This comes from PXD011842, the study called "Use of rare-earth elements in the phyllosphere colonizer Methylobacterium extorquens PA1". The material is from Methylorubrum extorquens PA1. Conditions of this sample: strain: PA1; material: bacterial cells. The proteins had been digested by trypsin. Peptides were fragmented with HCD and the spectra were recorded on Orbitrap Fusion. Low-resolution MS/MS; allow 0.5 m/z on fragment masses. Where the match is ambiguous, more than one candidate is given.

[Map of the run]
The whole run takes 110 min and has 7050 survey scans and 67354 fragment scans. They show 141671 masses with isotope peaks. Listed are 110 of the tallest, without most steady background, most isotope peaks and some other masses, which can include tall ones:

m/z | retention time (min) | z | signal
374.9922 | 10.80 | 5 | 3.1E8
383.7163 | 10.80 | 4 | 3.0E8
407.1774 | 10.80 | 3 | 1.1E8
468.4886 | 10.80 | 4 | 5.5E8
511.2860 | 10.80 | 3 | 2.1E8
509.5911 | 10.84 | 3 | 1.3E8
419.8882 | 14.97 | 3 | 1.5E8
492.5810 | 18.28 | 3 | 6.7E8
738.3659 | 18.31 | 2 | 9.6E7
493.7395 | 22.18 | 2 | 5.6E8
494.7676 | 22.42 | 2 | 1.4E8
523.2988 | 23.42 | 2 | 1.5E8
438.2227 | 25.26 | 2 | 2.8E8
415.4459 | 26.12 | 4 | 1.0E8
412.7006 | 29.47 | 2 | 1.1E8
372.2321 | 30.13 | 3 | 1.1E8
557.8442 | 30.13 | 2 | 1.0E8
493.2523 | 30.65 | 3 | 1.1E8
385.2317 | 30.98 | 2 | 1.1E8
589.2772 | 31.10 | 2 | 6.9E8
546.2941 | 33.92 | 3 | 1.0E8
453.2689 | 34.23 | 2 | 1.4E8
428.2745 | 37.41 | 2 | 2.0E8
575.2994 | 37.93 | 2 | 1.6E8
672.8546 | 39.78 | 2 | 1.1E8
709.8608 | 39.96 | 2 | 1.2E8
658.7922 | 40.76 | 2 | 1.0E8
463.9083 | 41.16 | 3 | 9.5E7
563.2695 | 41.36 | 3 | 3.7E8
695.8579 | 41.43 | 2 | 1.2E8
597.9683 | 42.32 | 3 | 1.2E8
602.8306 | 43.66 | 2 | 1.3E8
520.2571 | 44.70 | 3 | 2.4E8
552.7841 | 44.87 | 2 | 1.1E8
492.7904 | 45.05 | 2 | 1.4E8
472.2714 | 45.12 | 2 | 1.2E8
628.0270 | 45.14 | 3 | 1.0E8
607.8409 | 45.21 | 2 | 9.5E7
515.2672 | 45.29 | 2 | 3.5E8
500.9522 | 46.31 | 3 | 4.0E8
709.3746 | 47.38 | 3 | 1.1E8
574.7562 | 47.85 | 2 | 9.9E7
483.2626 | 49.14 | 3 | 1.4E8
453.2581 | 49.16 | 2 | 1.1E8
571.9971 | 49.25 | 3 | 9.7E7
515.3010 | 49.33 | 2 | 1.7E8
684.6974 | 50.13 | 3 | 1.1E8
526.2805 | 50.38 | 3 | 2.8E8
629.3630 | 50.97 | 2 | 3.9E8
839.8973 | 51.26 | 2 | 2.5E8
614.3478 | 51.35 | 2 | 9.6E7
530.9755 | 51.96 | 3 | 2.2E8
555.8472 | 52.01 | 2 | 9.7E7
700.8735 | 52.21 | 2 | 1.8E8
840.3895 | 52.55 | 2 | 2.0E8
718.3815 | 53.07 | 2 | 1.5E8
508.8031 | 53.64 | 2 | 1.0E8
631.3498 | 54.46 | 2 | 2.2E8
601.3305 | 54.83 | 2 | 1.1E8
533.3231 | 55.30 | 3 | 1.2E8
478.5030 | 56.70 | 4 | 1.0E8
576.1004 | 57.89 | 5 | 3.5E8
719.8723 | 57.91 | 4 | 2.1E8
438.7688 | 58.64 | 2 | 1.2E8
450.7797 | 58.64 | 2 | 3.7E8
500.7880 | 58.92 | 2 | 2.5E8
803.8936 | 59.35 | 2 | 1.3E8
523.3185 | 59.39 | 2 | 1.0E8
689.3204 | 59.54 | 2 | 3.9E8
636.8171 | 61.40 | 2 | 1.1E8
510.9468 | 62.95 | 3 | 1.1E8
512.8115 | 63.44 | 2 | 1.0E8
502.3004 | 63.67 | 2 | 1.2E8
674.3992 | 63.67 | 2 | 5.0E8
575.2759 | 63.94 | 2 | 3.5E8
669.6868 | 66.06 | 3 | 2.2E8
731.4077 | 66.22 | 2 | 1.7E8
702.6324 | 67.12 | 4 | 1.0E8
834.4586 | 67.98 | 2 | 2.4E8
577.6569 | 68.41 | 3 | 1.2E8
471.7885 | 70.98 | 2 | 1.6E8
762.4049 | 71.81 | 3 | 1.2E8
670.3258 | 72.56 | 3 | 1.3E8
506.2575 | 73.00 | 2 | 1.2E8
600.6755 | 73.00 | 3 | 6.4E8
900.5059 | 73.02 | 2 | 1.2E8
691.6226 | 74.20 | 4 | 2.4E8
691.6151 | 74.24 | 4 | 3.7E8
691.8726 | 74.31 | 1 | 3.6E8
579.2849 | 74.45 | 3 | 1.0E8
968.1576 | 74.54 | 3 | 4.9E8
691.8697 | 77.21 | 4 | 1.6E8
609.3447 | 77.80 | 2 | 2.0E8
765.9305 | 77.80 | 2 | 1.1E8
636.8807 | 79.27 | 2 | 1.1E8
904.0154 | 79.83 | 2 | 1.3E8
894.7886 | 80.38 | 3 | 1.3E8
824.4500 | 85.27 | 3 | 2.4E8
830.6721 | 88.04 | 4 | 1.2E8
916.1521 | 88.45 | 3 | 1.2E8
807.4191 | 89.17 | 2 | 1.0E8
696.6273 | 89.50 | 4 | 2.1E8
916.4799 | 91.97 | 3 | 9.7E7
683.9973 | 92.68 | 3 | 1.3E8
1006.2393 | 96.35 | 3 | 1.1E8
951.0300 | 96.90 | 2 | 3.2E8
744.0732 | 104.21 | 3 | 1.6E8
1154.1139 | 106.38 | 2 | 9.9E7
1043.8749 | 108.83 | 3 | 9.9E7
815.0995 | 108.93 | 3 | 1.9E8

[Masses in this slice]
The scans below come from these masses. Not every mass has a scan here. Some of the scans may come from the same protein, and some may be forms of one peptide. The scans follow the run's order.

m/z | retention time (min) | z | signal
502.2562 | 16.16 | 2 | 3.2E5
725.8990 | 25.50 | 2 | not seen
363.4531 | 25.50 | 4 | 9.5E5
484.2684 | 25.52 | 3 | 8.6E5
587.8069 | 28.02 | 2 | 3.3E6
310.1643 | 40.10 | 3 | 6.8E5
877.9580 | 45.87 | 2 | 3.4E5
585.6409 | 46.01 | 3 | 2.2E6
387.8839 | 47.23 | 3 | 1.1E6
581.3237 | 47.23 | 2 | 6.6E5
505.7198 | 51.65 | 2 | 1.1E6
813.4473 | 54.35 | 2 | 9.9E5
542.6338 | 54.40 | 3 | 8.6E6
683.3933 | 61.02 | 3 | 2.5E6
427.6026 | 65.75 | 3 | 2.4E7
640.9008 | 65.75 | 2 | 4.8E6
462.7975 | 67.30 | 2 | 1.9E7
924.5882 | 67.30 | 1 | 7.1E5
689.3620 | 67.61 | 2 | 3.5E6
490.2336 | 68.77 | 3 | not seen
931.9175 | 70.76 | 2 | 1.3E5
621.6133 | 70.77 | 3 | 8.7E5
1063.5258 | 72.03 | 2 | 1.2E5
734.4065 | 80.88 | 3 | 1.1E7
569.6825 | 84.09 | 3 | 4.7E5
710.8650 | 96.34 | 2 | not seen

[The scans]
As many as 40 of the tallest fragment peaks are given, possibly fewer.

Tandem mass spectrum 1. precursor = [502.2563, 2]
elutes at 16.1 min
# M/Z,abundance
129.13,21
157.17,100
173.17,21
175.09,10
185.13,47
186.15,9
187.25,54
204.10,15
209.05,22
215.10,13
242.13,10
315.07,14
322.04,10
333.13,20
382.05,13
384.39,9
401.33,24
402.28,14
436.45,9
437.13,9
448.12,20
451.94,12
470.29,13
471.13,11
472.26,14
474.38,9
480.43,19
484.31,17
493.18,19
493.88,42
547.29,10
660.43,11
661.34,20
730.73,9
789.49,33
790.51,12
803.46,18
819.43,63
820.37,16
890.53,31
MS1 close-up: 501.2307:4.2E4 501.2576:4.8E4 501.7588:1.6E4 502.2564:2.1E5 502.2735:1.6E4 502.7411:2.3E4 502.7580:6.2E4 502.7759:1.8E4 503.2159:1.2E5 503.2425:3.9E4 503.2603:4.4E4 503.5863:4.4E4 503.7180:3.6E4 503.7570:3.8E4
Proposed sequence: LAGTNVDEGK
Confidence in the match: 99%
Competing matches: nothing close
Labelled peaks:
157.17: a(2)
819.43: y(8)
185.13: b(2)
890.53: y(9)
129.13: y(1)-18
448.12: y(4)
333.13: y(3)
661.34: y(6)
493.18: precursor-18^2+
820.37: y(8) iso1
204.10: y(2)
547.29: y(5)
242.13: b(3)

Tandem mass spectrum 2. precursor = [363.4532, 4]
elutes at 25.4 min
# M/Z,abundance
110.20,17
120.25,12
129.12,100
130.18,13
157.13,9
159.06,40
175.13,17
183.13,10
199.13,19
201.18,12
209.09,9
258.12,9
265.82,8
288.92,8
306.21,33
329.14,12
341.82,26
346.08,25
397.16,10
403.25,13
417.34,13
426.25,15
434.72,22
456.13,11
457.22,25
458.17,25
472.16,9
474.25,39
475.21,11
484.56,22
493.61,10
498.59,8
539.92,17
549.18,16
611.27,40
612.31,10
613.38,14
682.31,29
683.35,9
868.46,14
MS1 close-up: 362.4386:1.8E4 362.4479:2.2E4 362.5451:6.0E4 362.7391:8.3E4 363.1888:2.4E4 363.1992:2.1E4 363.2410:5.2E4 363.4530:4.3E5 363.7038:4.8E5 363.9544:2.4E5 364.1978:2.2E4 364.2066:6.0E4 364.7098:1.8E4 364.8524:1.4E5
Proposed sequence: LIKEVWAHQGNR
Confidence in the match: 99%
Competing matches: nothing close
Labelled peaks:
611.27: y(5)
159.06: imm. W
474.25: y(4)
306.21: y(5)^2+
682.31: y(6)
341.82: y(6)^2+
457.22: y(4)-17
346.08: y(3)
434.72: y(7)^2+
484.56: y(8)^2+
199.13: a(2)
175.13: y(1)
110.20: imm. H
539.92: y(9)-18^2+
549.18: y(9)^2+
868.46: y(7)
329.14: y(3)-17
475.21: y(4) iso1
612.31: y(5) iso1
157.13: y(1)-18
209.09: b(2)-18
683.35: y(6) iso1

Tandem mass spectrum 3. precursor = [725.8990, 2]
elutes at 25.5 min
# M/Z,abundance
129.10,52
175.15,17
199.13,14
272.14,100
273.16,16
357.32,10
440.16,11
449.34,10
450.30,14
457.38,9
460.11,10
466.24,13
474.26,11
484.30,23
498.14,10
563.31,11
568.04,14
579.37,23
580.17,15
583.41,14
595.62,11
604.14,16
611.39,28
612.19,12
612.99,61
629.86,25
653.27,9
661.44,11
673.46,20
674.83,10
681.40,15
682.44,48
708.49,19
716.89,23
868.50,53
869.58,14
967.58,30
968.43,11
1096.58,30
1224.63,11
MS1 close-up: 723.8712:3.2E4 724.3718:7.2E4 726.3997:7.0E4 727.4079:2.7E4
Same neutral mass as scan 2, in a different charge state and at about the same time. The peaks in common include that scan's y(1), y(4), y(5), y(6) and y(7).
Proposed sequence: LIKEVWAHQGNR
Confidence in the match: 99%
Competing matches: nothing close
Labelled peaks:
272.14: y(2)-17
612.99: y(10)^2+
868.50: y(7)
682.44: y(6)
1096.58: y(9)
967.58: y(8)
611.39: y(5)
716.89: precursor-18^2+
484.30: b(4) or y(8)^2+
175.15: y(1)
869.58: y(7) iso1
199.13: a(2)
583.41: b(5)
968.43: y(8) iso1
1224.63: y(10)
474.26: y(4)

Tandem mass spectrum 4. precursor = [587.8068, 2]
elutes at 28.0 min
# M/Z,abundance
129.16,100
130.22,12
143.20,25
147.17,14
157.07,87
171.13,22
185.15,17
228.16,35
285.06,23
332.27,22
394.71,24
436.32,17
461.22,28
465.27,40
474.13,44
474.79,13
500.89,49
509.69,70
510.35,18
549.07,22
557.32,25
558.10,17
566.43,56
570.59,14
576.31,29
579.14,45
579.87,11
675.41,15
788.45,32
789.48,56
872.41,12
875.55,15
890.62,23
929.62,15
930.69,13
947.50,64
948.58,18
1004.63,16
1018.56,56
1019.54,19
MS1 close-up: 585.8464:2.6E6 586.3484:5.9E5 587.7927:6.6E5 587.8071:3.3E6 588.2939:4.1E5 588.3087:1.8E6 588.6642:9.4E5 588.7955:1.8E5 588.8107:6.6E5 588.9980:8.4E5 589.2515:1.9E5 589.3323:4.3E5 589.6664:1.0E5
Proposed sequence: [Carbamyl]-LAGTNVDEGKK
Confidence in the match: 90%
Competing matches: nothing close
Labelled peaks:
129.16: a(1)
157.07: b(1)
509.69: y(10)^2+
947.50: y(9)
1018.56: y(10)
789.48: y(7)
579.14: precursor-18^2+
474.13: y(9)^2+
228.16: b(2)
576.31: y(5)
461.22: y(4)
890.62: y(8)
285.06: b(3)
332.27: y(3)
1019.54: y(10) iso1
948.58: y(9) iso1
675.41: y(6)
147.17: y(1)
872.41: a(9) or y(8)-18

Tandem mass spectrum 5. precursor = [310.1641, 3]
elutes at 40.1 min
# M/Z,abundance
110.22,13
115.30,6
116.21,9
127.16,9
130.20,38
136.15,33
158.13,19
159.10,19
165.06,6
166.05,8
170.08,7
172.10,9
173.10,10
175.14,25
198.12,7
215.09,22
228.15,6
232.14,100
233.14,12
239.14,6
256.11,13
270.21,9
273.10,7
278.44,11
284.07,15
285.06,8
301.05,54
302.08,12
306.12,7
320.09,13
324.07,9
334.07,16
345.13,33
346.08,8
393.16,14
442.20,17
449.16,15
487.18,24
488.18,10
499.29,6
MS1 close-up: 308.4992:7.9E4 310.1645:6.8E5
Proposed sequence: YHWPLGR
Confidence in the match: 98%
Competing matches: nothing close
Labelled peaks:
232.14: y(2)
301.05: b(2)
136.15: imm. Y
345.13: y(3)
175.14: y(1)
487.18: b(3)
215.09: y(2)-17
442.20: y(4)
173.10: y(3)^2+
488.18: b(3) iso1
273.10: a(2)

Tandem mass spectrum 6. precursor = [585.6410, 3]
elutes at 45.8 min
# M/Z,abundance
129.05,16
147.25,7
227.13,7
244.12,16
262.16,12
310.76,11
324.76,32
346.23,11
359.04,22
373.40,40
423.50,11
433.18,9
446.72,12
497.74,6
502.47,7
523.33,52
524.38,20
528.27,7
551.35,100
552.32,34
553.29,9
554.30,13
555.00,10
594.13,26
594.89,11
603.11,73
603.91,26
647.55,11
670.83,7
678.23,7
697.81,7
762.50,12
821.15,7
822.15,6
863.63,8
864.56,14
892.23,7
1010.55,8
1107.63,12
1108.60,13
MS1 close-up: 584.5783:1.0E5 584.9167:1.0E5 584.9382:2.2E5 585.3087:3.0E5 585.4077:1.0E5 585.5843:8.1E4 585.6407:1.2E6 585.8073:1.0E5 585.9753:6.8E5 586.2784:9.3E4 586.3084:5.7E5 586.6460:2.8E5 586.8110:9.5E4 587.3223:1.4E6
Proposed sequence: SRPPLPPFTDETAAQK
Confidence in the match: 99%
Competing matches: nothing close
Labelled peaks:
551.35: b(5)
603.11: y(11)^2+
523.33: a(5)
373.40: b(7)^2+
552.32: b(5) iso1
324.76: b(6)^2+
244.12: b(2)
864.56: a(8)
1108.60: b(10)
554.30: y(10)^2+
762.50: y(7)
1107.63: y(10)
446.72: b(8)^2+
346.23: y(3)
647.55: y(6)
555.00: b(10)^2+
1010.55: y(9)
863.63: y(8)
227.13: b(2)-17
147.25: y(1)

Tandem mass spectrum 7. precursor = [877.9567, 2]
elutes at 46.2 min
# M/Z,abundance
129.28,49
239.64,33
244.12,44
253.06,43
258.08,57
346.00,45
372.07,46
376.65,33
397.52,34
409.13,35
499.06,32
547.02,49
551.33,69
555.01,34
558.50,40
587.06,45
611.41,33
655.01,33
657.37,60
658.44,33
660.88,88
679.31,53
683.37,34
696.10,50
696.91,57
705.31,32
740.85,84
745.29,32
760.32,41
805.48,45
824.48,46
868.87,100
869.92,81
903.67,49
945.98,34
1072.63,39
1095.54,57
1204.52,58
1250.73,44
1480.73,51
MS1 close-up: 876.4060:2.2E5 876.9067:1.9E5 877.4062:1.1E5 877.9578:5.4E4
Proposed sequence: SRPPLPPFTDETAAQK
Confidence in the match: 90%
Competing matches: nothing close
Labelled peaks:
868.87: precursor-18^2+
740.85: b(14)^2+
551.33: b(5)
1204.52: y(11)
1480.73: b(14)
244.12: b(2)
705.31: b(13)^2+
745.29: b(7) or y(7)-17

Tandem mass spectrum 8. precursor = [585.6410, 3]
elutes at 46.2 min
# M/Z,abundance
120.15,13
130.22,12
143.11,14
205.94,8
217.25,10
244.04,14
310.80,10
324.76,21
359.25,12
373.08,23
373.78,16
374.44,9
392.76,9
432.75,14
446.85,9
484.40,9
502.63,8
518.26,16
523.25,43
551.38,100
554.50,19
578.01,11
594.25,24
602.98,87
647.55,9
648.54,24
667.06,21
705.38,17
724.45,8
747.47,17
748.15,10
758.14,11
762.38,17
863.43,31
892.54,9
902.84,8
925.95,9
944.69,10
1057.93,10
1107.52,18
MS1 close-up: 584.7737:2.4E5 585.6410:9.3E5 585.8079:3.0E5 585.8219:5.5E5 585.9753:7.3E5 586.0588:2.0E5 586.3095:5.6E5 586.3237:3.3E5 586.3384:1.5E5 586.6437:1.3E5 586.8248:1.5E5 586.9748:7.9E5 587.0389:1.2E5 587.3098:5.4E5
The same precursor as scan 6 and at about the same time. Recurring here: that scan's b(2), b(5), b(8)^2+, y(7), y(8), y(10), y(10)^2+ and y(11)^2+.
Proposed sequence: SRPPLPPFTDETAAQK
Confidence in the match: 99%
Competing matches: nothing close
Labelled peaks:
551.38: b(5)
602.98: y(11)^2+
863.43: y(8)
648.54: b(6)
554.50: y(10)^2+
1107.52: y(10)
762.38: y(7)
747.47: y(14)-18^2+
705.38: b(13)^2+
518.26: y(5)
244.04: b(2)
120.15: imm. F
446.85: b(8)^2+
892.54: b(8)

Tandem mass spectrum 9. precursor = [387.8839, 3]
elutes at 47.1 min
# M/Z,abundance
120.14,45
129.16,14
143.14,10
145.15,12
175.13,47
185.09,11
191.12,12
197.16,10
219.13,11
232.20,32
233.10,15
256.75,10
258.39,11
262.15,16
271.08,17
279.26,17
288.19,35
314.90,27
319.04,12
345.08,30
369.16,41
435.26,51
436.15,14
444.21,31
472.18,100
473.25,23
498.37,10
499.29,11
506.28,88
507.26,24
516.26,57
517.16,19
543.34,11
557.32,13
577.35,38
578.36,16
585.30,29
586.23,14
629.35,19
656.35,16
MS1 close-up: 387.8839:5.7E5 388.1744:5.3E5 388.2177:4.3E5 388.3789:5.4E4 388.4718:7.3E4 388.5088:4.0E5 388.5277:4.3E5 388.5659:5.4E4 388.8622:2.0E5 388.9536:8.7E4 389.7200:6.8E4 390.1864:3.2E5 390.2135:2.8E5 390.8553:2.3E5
Proposed sequence: GREEIAAFLR
Confidence in the match: 98%
Competing matches: nothing close
Labelled peaks:
472.18: b(4)
506.28: y(4)
435.26: y(3)
175.13: y(1)
120.14: imm. F
369.16: y(9)^3+
577.35: y(5)
288.19: y(2)
585.30: b(5)
507.26: y(4) iso1
473.25: b(4) iso1
656.35: b(6)
578.36: y(5) iso1
436.15: y(3) iso1
586.23: b(5) iso1

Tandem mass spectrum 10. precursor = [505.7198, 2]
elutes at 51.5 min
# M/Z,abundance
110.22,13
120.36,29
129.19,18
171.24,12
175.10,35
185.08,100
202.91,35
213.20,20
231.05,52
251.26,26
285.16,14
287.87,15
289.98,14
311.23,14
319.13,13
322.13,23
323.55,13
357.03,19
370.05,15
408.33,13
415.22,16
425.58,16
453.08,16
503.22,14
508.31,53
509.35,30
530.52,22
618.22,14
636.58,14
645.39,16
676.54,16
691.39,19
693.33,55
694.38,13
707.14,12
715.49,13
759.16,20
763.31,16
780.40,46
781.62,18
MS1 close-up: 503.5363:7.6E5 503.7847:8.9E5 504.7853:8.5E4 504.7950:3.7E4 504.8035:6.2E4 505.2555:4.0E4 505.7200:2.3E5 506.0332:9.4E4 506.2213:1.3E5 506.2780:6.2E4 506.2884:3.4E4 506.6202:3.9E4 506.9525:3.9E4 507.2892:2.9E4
Proposed sequence: DDSGQWFR
Confidence in the match: 99%
Competing matches: nothing close
Labelled peaks:
693.33: y(5)
508.31: y(3)
231.05: b(2)
780.40: y(6)
175.10: y(1)
202.91: a(2)
322.13: y(2)
357.03: b(4)-18
763.31: y(6)-17
503.22: b(5)
694.38: y(5) iso1

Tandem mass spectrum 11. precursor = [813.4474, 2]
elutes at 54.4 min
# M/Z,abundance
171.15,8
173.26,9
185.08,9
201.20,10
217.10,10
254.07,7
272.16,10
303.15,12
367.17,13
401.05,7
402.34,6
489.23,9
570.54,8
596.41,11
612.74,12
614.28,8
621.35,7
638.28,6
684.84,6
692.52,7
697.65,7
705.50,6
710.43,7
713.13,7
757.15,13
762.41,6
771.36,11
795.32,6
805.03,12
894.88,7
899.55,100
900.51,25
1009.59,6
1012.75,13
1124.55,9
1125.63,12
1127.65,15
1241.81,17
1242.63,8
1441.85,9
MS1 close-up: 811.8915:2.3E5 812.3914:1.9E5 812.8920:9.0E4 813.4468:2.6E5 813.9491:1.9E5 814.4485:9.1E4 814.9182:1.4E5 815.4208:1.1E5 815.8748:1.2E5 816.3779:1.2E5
Proposed sequence: IASINDLPIAEADRK
Confidence in the match: 99%
Competing matches: nothing close
Labelled peaks:
899.55: y(8)
900.51: y(8) iso1
1241.81: y(11)
1127.65: y(10)
1012.75: y(9)
367.17: b(4)-18
757.15: y(14)^2+
303.15: y(2)
596.41: b(6)-18
272.16: b(3)
489.23: y(4)
1441.85: y(13)
185.08: b(2)
614.28: b(6)
1242.63: y(11) iso1
710.43: b(7)-17
621.35: y(11)^2+
254.07: b(3)-18

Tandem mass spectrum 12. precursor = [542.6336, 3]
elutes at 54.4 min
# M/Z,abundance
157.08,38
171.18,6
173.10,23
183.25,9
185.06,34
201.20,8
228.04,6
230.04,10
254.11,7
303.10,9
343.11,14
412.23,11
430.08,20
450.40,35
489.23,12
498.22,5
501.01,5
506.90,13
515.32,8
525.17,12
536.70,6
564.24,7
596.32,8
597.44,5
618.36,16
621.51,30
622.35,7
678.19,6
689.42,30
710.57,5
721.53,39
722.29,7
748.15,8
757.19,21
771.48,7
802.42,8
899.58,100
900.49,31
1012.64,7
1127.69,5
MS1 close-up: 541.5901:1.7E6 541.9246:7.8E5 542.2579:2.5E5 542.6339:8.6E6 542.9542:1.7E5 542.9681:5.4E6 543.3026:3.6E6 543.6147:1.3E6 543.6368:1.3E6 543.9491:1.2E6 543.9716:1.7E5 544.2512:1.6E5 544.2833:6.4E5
The same neutral mass as scan 11, at another charge and at about the same time. Recurring here: that scan's b(2), y(2), y(4), y(8), y(9), y(10), y(11)^2+ and y(14)^2+.
Proposed sequence: IASINDLPIAEADRK
Confidence in the match: 99%
Competing matches: nothing close
Labelled peaks:
899.58: y(8)
721.53: y(13)^2+
157.08: a(2)
450.40: y(8)^2+
185.06: b(2)
900.49: y(8) iso1
689.42: y(6)
621.51: y(11)^2+
757.19: y(14)^2+
618.36: y(5)
506.90: y(9)^2+
489.23: y(4)
303.10: y(2)
802.42: y(7)
254.11: b(3)-18
1012.64: y(9)
564.24: y(10)^2+
678.19: y(12)^2+
536.70: precursor-18^3+
1127.69: y(10)

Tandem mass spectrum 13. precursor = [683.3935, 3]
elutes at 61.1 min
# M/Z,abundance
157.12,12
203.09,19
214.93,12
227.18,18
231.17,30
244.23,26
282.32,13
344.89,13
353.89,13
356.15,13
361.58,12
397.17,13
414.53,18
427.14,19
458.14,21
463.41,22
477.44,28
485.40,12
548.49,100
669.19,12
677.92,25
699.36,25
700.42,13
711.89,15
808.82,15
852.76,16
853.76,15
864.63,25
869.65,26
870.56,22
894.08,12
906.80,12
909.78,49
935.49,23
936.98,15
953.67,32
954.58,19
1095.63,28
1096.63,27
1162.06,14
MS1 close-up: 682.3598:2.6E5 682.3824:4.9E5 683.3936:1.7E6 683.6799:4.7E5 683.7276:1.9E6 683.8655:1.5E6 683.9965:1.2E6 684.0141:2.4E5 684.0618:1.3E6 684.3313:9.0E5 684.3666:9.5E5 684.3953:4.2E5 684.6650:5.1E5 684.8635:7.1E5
Proposed sequence: unassigned

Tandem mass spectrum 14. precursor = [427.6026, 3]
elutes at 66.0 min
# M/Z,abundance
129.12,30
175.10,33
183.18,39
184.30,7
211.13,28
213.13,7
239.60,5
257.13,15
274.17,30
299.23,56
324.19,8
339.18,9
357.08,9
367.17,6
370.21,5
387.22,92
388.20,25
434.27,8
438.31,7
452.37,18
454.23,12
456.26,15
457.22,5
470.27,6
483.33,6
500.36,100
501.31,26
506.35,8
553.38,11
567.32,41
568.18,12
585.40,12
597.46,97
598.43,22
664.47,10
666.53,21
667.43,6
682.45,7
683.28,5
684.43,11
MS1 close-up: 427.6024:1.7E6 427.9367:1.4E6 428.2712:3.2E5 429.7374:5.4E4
Proposed sequence: EVKIDVPLIVR
Confidence in the match: 99%
Competing matches: nothing close
Labelled peaks:
500.36: y(4)
597.46: y(5)
387.22: y(3)
299.23: y(5)^2+
567.32: b(5)-18 or y(10)-18^2+
175.10: y(1)
274.17: y(2)
211.13: b(2)-18
501.31: y(4) iso1
388.20: y(3) iso1
598.43: y(5) iso1
452.37: b(4)-18
257.13: y(2)-17
585.40: b(5)
684.43: b(6)
339.18: b(3)-18
357.08: b(3)
470.27: b(4)
483.33: y(4)-17
370.21: y(3)-17

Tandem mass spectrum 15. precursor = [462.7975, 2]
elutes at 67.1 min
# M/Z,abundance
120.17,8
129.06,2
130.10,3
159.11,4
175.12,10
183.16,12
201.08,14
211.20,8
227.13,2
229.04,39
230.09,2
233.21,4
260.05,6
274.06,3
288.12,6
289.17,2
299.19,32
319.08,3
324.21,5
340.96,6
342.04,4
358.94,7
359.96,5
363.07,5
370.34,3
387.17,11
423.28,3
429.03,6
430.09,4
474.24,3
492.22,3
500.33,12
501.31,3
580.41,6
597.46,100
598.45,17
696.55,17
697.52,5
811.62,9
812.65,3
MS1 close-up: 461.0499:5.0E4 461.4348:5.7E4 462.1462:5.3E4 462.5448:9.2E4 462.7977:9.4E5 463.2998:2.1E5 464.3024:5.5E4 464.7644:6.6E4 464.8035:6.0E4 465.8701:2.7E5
Against scan 14, the neutral mass is about 356.21 Da lighter. Recurring here: scan 14's y(1), y(2), y(3), y(4), y(5) and y(5)^2+. Moved by the same mass: that scan's b(5) to 229.04 (b(2) here).
Proposed sequence: IDVPLIVR
Confidence in the match: 99%
Competing matches: nothing close
Labelled peaks:
597.46: y(5)
229.04: b(2)
299.19: y(5)^2+
598.45: y(5) iso1
696.55: y(6)
201.08: a(2)
500.33: y(4)
387.17: y(3)
175.12: y(1)
811.62: y(7)
211.20: b(2)-18
580.41: y(5)-17
697.52: y(6) iso1
274.06: y(2)
812.65: y(7) iso1
370.34: y(3)-17
501.31: y(4) iso1

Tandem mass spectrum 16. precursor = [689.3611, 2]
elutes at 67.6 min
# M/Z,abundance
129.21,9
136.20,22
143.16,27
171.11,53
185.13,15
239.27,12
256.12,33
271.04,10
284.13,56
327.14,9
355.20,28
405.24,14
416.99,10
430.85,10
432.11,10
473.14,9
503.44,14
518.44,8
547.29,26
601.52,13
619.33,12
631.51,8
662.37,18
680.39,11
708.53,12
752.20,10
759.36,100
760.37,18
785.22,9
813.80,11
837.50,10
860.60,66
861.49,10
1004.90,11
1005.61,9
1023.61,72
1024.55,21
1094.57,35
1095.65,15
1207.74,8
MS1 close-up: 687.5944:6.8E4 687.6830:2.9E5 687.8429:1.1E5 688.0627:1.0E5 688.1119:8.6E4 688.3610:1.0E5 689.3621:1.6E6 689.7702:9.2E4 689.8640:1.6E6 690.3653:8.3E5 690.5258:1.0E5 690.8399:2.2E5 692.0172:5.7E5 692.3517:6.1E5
Proposed sequence: VALAYTPDSVWR
Confidence in the match: 99%
Competing matches: nothing close
Labelled peaks:
759.36: y(6)
1023.61: y(8)
860.60: y(7)
284.13: b(3)
171.11: b(2)
1094.57: y(9)
256.12: a(3)
355.20: b(4)
143.16: a(2)
547.29: y(4)
136.20: imm. Y
1024.55: y(8) iso1
662.37: y(5)
760.37: y(6) iso1
1095.65: y(9) iso1
503.44: y(8)-18^2+
619.33: b(6)
680.39: precursor-18^2+
430.85: y(7)^2+
861.49: y(7) iso1
327.14: a(4)
1207.74: y(10)
518.44: b(5)

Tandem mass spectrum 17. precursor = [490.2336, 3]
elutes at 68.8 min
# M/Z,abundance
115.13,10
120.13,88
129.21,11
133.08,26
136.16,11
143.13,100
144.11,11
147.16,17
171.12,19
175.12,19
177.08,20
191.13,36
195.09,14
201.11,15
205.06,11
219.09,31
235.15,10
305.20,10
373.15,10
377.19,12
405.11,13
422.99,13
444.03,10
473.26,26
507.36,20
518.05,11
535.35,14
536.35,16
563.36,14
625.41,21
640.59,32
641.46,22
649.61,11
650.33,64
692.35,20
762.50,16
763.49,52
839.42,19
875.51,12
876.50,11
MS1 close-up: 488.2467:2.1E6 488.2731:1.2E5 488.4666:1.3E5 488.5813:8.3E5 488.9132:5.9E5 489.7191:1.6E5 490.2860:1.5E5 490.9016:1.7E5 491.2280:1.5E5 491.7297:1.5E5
Proposed sequence: FGFDDYVDHVVR
Confidence in the match: 90%
Competing matches: nothing close
Labelled peaks:
120.13: imm. F
625.41: y(5)
177.08: a(2)
175.12: y(1)
422.99: b(7)^2+
205.06: b(2)
136.16: imm. Y
373.15: y(3) or b(6)^2+

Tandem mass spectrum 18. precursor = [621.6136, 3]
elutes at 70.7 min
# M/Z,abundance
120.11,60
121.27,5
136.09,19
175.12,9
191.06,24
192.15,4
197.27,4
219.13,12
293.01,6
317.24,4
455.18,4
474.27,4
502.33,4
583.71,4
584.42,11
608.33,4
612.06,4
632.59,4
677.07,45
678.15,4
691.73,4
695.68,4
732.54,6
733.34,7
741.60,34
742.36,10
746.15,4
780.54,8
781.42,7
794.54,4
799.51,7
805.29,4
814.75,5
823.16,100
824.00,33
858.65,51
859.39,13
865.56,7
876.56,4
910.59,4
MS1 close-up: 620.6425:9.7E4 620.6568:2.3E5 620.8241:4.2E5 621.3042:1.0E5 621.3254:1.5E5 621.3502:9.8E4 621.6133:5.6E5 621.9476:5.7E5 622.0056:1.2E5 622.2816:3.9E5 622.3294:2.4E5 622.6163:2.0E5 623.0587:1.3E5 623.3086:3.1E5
Proposed sequence: FAYEWRDDSGQWFR
Confidence in the match: 99%
Competing matches: nothing close
Labelled peaks:
823.16: y(12)^2+
120.11: imm. F
858.65: y(13)^2+
677.07: y(10)^2+
741.60: y(11)^2+
191.06: a(2)
136.09: imm. Y
219.13: b(2)
175.12: y(1)
780.54: y(6)
583.71: y(9)^2+

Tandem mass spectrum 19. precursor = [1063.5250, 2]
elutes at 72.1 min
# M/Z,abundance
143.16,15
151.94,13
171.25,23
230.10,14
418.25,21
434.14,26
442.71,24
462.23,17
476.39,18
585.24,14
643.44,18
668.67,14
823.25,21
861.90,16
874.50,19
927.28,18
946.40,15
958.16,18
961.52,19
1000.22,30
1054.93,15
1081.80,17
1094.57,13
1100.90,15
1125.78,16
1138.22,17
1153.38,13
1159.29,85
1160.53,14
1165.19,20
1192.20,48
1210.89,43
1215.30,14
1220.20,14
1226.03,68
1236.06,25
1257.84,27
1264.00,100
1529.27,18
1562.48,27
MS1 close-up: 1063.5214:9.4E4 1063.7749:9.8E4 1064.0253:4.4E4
Proposed sequence: no reliable match

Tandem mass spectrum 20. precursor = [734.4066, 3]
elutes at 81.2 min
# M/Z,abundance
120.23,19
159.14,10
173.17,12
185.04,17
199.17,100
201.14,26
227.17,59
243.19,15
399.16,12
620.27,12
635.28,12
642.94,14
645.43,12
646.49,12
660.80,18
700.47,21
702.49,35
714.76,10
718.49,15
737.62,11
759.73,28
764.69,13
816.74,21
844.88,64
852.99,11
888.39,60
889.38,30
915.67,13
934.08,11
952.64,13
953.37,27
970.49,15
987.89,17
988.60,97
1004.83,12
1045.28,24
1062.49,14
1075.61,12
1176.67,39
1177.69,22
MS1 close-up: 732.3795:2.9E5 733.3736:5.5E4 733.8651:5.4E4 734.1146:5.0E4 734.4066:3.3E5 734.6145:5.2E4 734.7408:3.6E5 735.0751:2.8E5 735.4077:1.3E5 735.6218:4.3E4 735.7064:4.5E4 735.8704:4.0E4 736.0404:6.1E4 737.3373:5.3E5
Proposed sequence: ILAESGLDLITADTLTEAARK
Confidence in the match: 99%
Competing matches: nothing close
Labelled peaks:
199.17: a(2)
844.88: y(16)^2+
888.39: y(17)^2+
227.17: b(2)
1176.67: y(11)
759.73: y(14)^2+
1177.69: y(11) iso1
987.89: y(19)^2+
952.64: y(18)^2+
399.16: a(4)
645.43: y(12)^2+
1075.61: y(10)

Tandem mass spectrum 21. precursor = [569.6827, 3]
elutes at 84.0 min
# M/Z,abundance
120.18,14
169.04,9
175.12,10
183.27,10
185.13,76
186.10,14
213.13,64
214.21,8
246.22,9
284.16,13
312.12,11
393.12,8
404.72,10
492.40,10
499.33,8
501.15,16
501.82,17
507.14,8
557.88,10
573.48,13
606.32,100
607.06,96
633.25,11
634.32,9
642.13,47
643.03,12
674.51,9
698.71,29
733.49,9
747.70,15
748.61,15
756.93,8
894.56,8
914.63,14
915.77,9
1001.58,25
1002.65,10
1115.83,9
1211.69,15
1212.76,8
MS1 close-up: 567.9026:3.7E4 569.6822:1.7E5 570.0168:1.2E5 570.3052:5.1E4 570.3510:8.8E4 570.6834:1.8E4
Proposed sequence: VLVLAPLSGHFATLLR
Confidence in the match: 99%
Competing matches: nothing close
Labelled peaks:
606.32: y(11)^2+
185.13: a(2)
213.13: b(2)
642.13: y(12)^2+
698.71: y(13)^2+
1001.58: y(9)
501.15: y(9)^2+
1211.69: y(11)
914.63: y(8)
120.18: imm. F
573.48: y(5)
284.16: a(3)
312.12: b(3)
175.12: y(1)
492.40: y(9)-18^2+
404.72: y(11)^3+
557.88: y(10)^2+
1002.65: y(9) iso1
915.77: y(8) iso1
499.33: y(14)^3+
1212.76: y(11) iso1

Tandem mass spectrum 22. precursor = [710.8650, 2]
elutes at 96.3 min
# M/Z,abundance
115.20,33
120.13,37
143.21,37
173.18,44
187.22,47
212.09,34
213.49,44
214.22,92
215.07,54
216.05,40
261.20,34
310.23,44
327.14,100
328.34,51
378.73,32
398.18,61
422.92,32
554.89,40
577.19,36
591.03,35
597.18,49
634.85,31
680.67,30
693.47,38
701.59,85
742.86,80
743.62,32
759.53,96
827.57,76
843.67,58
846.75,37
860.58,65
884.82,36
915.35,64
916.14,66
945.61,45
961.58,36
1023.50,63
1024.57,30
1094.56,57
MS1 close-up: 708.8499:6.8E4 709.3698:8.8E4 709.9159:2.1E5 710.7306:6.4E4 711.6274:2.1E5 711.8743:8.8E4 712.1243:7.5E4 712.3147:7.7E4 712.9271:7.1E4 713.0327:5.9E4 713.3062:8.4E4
Against scan 16, this peptide measures about 43.01 Da heavier. Recurring here: that scan's y(7), y(8) and y(9). Moved by the same mass: scan 16's b(2) to 214.22, b(3) to 327.14, b(4) to 398.18.
Proposed sequence: [Carbamyl]-VALAYTPDSVWR
Confidence in the match: 85%
Competing matches: nothing close
Labelled peaks:
327.14: b(3)
759.53: y(6) or b(7)
214.22: b(2)
860.58: y(7)
1023.50: y(8)
398.18: b(4)
1094.56: y(9)
143.21: b(1)
961.58: b(9)
115.20: a(1)
1024.57: y(8) iso1

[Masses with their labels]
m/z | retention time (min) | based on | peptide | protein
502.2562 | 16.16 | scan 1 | LAGTNVDEGK | mtkA
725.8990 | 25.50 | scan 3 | LIKEVWAHQGNR | DUF1348 family protein (B7KUL4)
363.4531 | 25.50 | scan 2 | LIKEVWAHQGNR | DUF1348 family protein (B7KUL4)
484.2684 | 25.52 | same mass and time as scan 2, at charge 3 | LIKEVWAHQGNR | DUF1348 family protein (B7KUL4)
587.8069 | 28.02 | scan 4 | [Carbamyl]-LAGTNVDEGKK | mtkA
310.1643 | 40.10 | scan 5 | YHWPLGR | DUF1348 family protein (B7KUL4)
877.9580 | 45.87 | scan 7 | SRPPLPPFTDETAAQK | DUF1348 family protein (B7KUL4)
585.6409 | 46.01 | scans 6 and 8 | SRPPLPPFTDETAAQK | DUF1348 family protein (B7KUL4)
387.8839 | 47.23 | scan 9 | GREEIAAFLR | DUF1348 family protein (B7KUL4)
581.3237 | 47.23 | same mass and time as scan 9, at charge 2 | GREEIAAFLR | DUF1348 family protein (B7KUL4)
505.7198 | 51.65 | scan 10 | DDSGQWFR | DUF1348 family protein (B7KUL4)
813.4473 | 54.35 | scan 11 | IASINDLPIAEADRK | DUF1348 family protein (B7KUL4)
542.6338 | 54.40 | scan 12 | IASINDLPIAEADRK | DUF1348 family protein (B7KUL4)
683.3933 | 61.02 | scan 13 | not assigned | -
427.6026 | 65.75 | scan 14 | EVKIDVPLIVR | mtkA
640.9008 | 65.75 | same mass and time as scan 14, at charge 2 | EVKIDVPLIVR | mtkA
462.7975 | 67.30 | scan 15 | IDVPLIVR | mtkA
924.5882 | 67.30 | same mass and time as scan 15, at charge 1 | IDVPLIVR | mtkA
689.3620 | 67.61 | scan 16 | VALAYTPDSVWR | DUF1348 family protein (B7KUL4)
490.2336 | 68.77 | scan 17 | FGFDDYVDHVVR | phaZ
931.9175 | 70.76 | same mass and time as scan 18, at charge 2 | FAYEWRDDSGQWFR | DUF1348 family protein (B7KUL4)
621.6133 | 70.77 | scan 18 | FAYEWRDDSGQWFR | DUF1348 family protein (B7KUL4)
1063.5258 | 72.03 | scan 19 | not assigned | -
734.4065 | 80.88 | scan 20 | ILAESGLDLITADTLTEAARK | mtkA
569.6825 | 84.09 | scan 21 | VLVLAPLSGHFATLLR | phaZ
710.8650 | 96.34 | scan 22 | [Carbamyl]-VALAYTPDSVWR | DUF1348 family protein (B7KUL4)

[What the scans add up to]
- Scans 1, 4, 14, 15 and 20: 5 peptides of Succinate--CoA ligase [ADP-forming] subunit beta (mtkA, A0A1S1P402, Methylorubrum extorquens). These scans cover residues 338-380 of its 390 residues.
- Scans 2, 3, 5, 6, 7, 8, 9, 10, 11, 12, 16, 18 and 22: 8 peptides of DUF1348 family protein (Mchl_3423, B7KUL4, Methylorubrum extorquens). These scans cover residues 2-17, 33-44, 52-61, 72-83, 88-101 and 120-141 of its 154 residues.
- Scans 17 and 21: 2 peptides of Polyhydroxyalkanoate depolymerase (phaZ, A0A1P8QQE2, Methylorubrum extorquens). These scans cover residues 102-117 and 147-158 of its 404 residues.